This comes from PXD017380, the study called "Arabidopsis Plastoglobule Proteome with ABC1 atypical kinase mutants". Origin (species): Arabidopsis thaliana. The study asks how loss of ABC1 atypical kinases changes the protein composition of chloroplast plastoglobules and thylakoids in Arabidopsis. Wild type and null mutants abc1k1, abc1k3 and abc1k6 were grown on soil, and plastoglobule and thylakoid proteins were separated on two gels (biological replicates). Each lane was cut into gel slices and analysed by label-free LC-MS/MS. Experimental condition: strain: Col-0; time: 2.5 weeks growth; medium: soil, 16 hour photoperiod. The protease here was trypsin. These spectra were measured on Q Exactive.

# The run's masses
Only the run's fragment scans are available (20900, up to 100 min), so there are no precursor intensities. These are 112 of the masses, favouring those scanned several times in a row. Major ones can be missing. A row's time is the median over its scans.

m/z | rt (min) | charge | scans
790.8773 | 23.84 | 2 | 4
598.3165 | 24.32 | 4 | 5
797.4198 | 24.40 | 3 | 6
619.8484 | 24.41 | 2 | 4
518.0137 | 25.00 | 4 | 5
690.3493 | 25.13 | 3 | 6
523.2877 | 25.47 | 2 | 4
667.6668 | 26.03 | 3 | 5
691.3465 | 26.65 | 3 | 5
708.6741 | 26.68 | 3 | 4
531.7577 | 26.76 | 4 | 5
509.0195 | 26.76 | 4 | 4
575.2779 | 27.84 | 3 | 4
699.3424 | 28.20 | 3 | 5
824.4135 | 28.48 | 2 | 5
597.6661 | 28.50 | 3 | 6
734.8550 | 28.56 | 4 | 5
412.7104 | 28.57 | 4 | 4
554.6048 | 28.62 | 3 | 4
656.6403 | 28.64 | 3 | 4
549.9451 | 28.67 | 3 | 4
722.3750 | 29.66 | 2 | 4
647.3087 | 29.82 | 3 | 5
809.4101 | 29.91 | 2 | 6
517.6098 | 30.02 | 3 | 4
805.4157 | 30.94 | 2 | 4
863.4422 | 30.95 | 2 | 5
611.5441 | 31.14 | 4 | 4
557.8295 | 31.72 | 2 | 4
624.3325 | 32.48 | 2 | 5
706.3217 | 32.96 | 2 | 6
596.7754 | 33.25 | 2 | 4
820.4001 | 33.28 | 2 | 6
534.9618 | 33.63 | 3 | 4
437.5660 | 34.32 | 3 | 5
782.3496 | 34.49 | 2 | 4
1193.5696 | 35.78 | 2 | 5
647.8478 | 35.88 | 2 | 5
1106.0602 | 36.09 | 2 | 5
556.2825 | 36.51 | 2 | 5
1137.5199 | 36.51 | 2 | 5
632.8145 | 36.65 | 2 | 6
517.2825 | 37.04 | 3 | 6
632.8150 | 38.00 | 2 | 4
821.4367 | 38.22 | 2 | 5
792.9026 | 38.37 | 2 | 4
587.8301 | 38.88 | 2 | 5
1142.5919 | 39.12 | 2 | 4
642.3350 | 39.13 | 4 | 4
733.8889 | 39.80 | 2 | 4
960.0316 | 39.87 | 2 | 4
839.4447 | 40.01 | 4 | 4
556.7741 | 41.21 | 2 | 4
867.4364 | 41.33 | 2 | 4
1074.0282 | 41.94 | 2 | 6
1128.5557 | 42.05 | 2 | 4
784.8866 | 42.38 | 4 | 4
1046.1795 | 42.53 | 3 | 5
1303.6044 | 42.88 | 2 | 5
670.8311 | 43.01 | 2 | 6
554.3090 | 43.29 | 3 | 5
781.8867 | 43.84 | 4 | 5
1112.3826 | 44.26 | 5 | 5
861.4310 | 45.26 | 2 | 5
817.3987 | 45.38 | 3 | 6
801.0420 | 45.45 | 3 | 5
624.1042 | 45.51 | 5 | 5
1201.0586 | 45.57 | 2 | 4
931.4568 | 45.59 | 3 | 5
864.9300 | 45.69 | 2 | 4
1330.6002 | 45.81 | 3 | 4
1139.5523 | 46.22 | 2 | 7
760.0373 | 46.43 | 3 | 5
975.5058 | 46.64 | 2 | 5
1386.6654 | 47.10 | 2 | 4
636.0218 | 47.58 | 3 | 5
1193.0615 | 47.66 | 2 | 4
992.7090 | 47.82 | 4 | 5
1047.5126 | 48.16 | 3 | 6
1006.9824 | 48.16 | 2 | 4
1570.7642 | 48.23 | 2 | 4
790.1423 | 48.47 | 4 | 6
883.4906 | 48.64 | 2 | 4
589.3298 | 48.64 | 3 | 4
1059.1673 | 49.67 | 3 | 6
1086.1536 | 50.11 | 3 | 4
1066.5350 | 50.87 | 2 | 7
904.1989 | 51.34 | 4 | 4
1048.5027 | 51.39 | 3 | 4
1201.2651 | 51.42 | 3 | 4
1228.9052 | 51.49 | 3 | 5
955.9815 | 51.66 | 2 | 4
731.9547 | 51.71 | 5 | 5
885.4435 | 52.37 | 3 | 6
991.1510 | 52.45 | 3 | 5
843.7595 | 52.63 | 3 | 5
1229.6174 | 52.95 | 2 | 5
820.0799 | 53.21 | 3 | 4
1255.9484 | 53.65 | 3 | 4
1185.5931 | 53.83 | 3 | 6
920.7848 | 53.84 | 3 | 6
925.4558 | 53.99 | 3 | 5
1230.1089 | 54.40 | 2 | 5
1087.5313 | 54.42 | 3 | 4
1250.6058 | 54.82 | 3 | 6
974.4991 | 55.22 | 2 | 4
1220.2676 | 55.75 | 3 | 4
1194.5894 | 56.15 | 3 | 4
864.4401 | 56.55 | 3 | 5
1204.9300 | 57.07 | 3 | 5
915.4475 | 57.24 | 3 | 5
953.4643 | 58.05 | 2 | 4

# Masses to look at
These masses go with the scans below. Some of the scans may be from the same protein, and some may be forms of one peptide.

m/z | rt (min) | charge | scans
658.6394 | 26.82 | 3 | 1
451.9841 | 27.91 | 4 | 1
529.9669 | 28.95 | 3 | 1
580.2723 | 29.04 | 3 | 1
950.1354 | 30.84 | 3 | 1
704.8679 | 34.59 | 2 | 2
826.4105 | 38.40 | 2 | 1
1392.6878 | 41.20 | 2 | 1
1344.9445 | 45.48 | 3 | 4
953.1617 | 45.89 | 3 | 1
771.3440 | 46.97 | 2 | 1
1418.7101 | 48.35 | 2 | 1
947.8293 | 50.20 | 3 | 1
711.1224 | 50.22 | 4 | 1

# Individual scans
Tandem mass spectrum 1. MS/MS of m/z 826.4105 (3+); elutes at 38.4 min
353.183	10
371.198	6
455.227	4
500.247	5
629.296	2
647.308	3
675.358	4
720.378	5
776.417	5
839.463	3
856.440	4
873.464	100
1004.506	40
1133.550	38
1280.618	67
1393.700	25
Best match: ITWNSPKEQIFEMPTGGAAIMR - 90%
Peak assignments:
internal PTGGAA: 455.227
y7: 675.358
y8: 776.417
y9-NH3: 856.440
y9: 873.464
y10: 1004.506
y11: 1133.550
y12: 1280.618
y13: 1393.700

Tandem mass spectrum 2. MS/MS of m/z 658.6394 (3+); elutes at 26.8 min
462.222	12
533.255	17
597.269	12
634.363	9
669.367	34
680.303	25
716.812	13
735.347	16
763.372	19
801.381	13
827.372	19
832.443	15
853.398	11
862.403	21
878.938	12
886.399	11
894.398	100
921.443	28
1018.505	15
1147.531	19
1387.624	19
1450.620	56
Best match: SVVTHPQDGPEFM(ox)AEDAK - 90%
Peak assignments:
y4: 462.222
y5: 533.255
y6: 680.303
y13-H2O++: 716.812
y7: 827.372
y16-CH4SO++: 862.403
y16++: 894.398
b9: 921.443
b10: 1018.505
b11: 1147.531
y13: 1450.620

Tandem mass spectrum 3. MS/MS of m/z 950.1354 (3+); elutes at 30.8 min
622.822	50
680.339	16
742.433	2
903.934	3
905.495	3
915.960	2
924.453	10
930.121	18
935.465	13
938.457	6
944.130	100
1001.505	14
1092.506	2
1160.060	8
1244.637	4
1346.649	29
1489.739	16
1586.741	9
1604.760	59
Best match: RPFELVYHGQFDDSRPSSNSPVTGR - 90%
Peak assignments:
y12++: 622.822
y13++: 680.339
b6: 742.433
y17++: 903.934
b7: 905.495
b15++: 924.453
prec-H2O+++: 944.130
y10: 1001.505
y21++: 1160.060
y12: 1244.637
y24++: 1346.649
b12: 1489.739
b13-H2O: 1586.741
b13: 1604.760

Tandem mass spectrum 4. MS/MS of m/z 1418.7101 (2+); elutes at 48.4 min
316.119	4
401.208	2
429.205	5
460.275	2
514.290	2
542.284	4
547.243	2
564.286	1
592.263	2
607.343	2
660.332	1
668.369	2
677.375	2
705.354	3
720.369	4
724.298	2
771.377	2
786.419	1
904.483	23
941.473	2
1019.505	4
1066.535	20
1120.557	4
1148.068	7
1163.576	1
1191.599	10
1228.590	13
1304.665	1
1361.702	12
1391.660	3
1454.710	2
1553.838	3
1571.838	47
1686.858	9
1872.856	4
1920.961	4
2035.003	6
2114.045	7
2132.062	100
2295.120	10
Best match: unknown

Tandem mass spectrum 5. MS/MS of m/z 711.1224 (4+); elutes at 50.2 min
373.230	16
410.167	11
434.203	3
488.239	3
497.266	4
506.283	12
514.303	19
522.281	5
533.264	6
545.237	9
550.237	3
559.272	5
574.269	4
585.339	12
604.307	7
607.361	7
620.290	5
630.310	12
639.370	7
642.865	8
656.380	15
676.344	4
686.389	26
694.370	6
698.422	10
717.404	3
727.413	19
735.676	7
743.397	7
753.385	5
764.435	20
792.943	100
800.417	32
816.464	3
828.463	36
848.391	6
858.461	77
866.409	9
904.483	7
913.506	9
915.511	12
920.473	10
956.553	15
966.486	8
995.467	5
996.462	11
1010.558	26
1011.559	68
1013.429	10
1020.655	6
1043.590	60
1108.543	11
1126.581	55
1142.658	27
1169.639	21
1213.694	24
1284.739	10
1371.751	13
Best match: GFTNFALDFLMGGVSAAVSKTAAAPIER - 99%
Peak assignments:
internal TNFA: 434.203
y4-NH3: 497.266
y4: 514.303
b5-NH3: 550.237
y5: 585.339
y12++: 607.361
b6-H2O: 620.290
y13++: 642.865
y6: 656.380
y14++: 686.389
y7: 727.413
y16++: 764.435
y17++: 792.943
y8: 828.463
b8-H2O: 848.391
y18++: 858.461
b8: 866.409
y9: 956.553
b9-H2O: 995.467
b9-NH3: 996.462
y10: 1043.590
b10-H2O: 1108.543
b10: 1126.581
y11: 1142.658
y12: 1213.694
y13: 1284.739
y14: 1371.751
Further peaks fit a co-eluting peptide: FFDPLGLAADPEK, charge 2, m/z 710.37; its peaks: y4 488.239, y5 559.272, y6 630.310, y7 743.397, y8 800.417, y9 913.506, y10 1010.558

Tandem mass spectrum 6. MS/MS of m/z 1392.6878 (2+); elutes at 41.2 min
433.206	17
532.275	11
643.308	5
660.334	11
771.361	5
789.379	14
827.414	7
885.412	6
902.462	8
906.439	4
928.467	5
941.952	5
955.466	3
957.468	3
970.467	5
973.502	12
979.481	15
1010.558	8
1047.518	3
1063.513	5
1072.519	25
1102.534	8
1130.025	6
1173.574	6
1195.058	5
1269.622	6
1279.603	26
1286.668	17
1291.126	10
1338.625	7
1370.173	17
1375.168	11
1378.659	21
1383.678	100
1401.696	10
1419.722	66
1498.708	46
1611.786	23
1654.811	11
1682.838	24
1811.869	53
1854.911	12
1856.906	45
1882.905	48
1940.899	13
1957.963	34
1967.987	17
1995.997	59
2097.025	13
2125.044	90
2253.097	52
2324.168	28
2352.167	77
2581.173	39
Best match: LLGIEDADTPSRDDLAEALEQVNDGK - 99%
Peak assignments:
y4: 433.206
y5: 532.275
y6-NH3: 643.308
y6: 660.334
y7-H2O: 771.361
y7: 789.379
b8: 827.414
y8: 902.462
b17++: 906.439
b9: 928.467
b18++: 941.952
y18-H2O++: 970.467
y9: 973.502
y18++: 979.481
y20-H2O++: 1063.513
y20++: 1072.519
y10: 1102.534
y21++: 1130.025
y11: 1173.574
y12-NH3: 1269.622
y24++: 1279.603
y12: 1286.668
b24++: 1291.126
b13: 1383.678
y13: 1401.696
b14: 1498.708
b15: 1611.786
y15-H2O: 1654.811
b16: 1682.838
b17: 1811.869
a18: 1854.911
y17: 1856.906
b18: 1882.905
y18: 1957.963
b19: 1995.997
b20: 2125.044
b21: 2253.097
a22: 2324.168
b22: 2352.167

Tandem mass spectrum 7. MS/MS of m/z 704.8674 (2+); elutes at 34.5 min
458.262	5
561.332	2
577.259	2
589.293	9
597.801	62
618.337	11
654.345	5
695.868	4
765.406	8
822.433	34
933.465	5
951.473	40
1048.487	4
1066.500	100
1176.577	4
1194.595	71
Best match: TIKDEGFGSLWR - 99%
Peak assignments:
b4: 458.262
y10-NH3++: 589.293
y10++: 597.801
y5: 618.337
y11++: 654.345
prec-H2O++: 695.868
y6: 765.406
y7: 822.433
y8-H2O: 933.465
y8: 951.473
y9-H2O: 1048.487
y9: 1066.500
y10-H2O: 1176.577
y10: 1194.595

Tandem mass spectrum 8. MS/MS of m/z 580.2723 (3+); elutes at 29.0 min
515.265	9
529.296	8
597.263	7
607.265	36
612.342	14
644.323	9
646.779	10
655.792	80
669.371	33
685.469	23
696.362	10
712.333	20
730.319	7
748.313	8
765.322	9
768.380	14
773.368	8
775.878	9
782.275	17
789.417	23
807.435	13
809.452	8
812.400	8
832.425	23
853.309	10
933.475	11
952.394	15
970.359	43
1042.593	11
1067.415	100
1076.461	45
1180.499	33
Best match: SDILPHC(cam)E(me)EDAVDPK - 85%; SDILPHC(cam)EE(me)DAVDPK - 5%
The peaks do not settle the modification site.
Peak assignments under the best match:
y5: 529.296
y10++: 607.265
y6: 644.323
y11-H2O++: 646.779
y11++: 655.792
y12++: 712.333
b13++: 748.313
y7: 773.368
internal PHC(cam)E(me)ED: 782.275
y9: 1076.461

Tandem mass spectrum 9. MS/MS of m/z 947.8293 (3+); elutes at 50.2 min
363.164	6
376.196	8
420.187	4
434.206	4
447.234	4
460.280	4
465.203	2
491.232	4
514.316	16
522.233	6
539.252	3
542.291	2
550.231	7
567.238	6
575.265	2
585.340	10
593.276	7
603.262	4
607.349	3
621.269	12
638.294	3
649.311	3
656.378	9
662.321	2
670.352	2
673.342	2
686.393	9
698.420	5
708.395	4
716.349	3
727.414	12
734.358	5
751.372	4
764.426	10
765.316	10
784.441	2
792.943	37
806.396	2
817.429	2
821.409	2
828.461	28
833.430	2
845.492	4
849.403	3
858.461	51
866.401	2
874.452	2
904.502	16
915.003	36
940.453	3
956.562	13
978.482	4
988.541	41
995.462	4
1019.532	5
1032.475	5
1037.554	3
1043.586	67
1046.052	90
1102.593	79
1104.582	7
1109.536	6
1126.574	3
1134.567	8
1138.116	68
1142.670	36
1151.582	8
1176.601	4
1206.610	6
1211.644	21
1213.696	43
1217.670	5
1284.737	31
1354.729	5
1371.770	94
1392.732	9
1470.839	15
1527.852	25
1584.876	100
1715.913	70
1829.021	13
Same neutral mass as scan 5, at another charge and at about the same time. The peaks in common include scan 5's y12, y12++, y13, y14, y14++, y16++, y17++ and y18++.
Best match: GFTNFALDFLMGGVSAAVSKTAAAPIER - 99%
Peak assignments:
b4: 420.187
internal TNFA: 434.206
b5-NH3: 550.231
y5: 585.340
y12++: 607.349
b6-NH3: 621.269
b6: 638.294
y6: 656.378
y14++: 686.393
y7: 727.414
b7-NH3: 734.358
b7: 751.372
y16++: 764.426
y17-NH3++: 784.441
y17++: 792.943
y8: 828.461
y18++: 858.461
b8: 866.401
y19++: 915.003
y9: 956.562
y20++: 988.541
b9-H2O: 995.462
y21-NH3++: 1037.554
y10: 1043.586
y21++: 1046.052
y22++: 1102.593
b10-NH3: 1109.536
b10: 1126.574
y23++: 1138.116
y11: 1142.670
y24++: 1211.644
y12: 1213.696
y13: 1284.737
y14-NH3: 1354.729
y14: 1371.770
y27++: 1392.732
y15: 1470.839
y16: 1527.852
y17: 1584.876
y18: 1715.913
y19: 1829.021

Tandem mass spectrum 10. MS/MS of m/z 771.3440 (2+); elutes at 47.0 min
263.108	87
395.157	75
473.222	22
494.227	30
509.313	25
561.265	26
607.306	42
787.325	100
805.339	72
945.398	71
Best match: EDFLDNAASLAFDN - 60%
Peak assignments:
y3: 395.157
y5-H2O: 561.265
b7-H2O: 787.325
b7: 805.339
b9-H2O: 945.398

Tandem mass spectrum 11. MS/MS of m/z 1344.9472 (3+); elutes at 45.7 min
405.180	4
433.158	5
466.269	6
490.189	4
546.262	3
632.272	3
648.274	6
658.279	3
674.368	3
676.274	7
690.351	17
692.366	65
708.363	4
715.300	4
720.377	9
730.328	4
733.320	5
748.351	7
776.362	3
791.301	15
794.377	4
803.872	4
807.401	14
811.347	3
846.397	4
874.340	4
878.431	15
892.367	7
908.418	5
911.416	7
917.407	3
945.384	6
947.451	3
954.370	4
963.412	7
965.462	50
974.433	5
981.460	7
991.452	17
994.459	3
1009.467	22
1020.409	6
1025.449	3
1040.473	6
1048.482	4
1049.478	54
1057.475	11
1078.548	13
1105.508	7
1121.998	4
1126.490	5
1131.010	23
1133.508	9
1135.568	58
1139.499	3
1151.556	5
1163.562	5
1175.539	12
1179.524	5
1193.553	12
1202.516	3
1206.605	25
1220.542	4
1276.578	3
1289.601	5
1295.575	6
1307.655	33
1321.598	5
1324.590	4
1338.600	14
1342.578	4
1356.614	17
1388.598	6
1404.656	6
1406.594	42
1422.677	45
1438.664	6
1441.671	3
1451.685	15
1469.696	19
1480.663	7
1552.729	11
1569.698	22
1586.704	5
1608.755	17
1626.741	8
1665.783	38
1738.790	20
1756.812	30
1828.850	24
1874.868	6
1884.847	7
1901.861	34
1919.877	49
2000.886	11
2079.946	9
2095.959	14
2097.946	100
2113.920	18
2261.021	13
Best match: no reliable match

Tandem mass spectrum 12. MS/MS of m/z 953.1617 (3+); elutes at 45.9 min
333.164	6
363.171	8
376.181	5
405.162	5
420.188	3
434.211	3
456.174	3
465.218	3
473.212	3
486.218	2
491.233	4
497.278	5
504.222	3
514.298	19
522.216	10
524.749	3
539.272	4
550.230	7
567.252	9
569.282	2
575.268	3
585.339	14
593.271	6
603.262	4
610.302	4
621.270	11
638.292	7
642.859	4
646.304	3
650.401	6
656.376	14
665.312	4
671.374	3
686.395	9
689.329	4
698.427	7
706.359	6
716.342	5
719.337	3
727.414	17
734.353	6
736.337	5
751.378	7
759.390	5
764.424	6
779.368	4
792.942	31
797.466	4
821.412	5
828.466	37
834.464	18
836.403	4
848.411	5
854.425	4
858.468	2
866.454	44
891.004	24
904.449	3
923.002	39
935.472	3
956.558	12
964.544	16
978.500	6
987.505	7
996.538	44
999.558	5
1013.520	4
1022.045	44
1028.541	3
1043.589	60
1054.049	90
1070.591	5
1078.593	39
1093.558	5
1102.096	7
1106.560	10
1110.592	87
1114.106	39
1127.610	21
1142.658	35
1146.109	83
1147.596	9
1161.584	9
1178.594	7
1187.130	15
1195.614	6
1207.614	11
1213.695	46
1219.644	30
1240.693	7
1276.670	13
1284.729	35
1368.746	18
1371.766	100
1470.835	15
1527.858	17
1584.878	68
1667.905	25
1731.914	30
Against scan 9, this peptide measures about 16.00 Da heavier. Shared peaks include scan 9's y12, y13, y14, y15, y16, y16++, y17 and y17++. Shifted by that mass, divided by the ion's charge: scan 9's y18 to 1731.914, y18++ to 866.454, y19++ to 923.002, y20++ to 996.538, y21++ to 1054.049.
Best match: GFTNFALDFLM(ox)GGVSAAVSKTAAAPIER - 99%
Peak assignments:
internal FTN: 363.171
b4: 420.188
internal FLM(ox)G: 465.218
y4-NH3: 497.278
y4: 514.298
b5-NH3: 550.230
b5: 567.252
y5: 585.339
a6: 610.302
b6-NH3: 621.270
b6: 638.292
y6: 656.376
y7: 727.414
b7-NH3: 734.353
b7: 751.378
y16++: 764.424
y17++: 792.942
y8: 828.466
y18-CH4SO++: 834.464
y18++: 866.454
y19-CH4SO++: 891.004
y19++: 923.002
y9: 956.558
y20-CH4SO++: 964.544
y20++: 996.538
y21-CH4SO++: 1022.045
y10: 1043.589
y21++: 1054.049
y22-CH4SO++: 1078.593
y22++: 1110.592
y23-CH4SO++: 1114.106
y11: 1142.658
y23++: 1146.109
y12: 1213.695
y24++: 1219.644
y25++: 1276.670
y13: 1284.729
y14: 1371.766
y15: 1470.835
y16: 1527.858
y17: 1584.878
y18-CH4SO: 1667.905
y18: 1731.914

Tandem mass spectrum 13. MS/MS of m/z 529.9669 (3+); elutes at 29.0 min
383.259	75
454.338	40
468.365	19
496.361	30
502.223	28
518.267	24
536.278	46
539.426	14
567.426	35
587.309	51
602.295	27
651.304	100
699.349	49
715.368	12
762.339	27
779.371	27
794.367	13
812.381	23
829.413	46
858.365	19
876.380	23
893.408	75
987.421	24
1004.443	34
Best match: VKLLIQNQDEM(ox)IK - 75%; VKLLIQNQDEM(ox)LK - 20%
I/L variants: identical fragment masses.
Peak assignments under the best match:
b4: 454.338
y4-H2O: 518.267
y4: 536.278
b5: 567.426
y5-CH4SO: 587.309
y5: 651.304
y6-CH4SO: 715.368
y6-NH3: 762.339
y6: 779.371
y7-CH4SO: 829.413
y7-NH3: 876.380
y7: 893.408
y8-NH3: 1004.443

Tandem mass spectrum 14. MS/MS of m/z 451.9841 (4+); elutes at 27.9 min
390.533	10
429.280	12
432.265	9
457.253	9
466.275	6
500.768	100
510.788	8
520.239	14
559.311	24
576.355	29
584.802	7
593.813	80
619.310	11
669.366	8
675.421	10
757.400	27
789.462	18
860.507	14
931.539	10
Best match: FKEDVWSRPGGGGGISR - 90%
Peak assignments:
y4: 432.265
y10++: 457.253
y11++: 500.768
b4: 520.239
y12-H2O++: 584.802
y12++: 593.813
b5: 619.310
y9: 757.400

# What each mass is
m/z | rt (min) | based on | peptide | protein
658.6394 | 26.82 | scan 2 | SVVTHPQDGPEFM(ox)AEDAK | Thioredoxin domain-containing protein (A0A178WFY6)
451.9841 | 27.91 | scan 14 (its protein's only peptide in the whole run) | FKEDVWSRPGGGGGISR | CPX1 (or a close relative) (rests on one peptide)
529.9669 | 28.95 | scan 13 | VKLLIQNQDEM(ox)IK (I or L uncertain) | AAC1 (or a close relative)
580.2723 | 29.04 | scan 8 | SDILPHC(cam)E(me)EDAVDPK (site uncertain) | CSP41B
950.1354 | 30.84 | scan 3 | RPFELVYHGQFDDSRPSSNSPVTGR | Thioredoxin domain-containing protein (A0A178WFY6)
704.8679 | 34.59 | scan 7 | TIKDEGFGSLWR | AAC1
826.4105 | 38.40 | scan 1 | ITWNSPKEQIFEMPTGGAAIMR | psaD1 (or a close relative)
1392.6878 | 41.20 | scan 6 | LLGIEDADTPSRDDLAEALEQVNDGK | Y3IP1
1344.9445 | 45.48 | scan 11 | unassigned | -
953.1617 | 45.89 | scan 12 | GFTNFALDFLM(ox)GGVSAAVSKTAAAPIER | AAC1
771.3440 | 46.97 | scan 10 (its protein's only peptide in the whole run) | EDFLDNAASLAFDN (uncertain) | FAP1, if the peptide is right (rests on one peptide)
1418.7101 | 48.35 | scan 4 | unassigned | -
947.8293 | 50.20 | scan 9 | GFTNFALDFLMGGVSAAVSKTAAAPIER | AAC1
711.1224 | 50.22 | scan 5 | GFTNFALDFLMGGVSAAVSKTAAAPIER | AAC1

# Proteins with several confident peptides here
- Scans 2 and 3: 2 peptides of Thioredoxin domain-containing protein (AXX17_At1g22400, A0A178WFY6). These scans cover residues 139-156 and 193-217 of its 271 residues.
- Scans 5, 7, 9, 12 and 13: 3 peptides of ADP,ATP carrier protein 1, mitochondrial (AAC1, P31167). These scans cover residues 76-116 and 134-145 of its 381 residues. 1 of the peptides could also come from a close relative.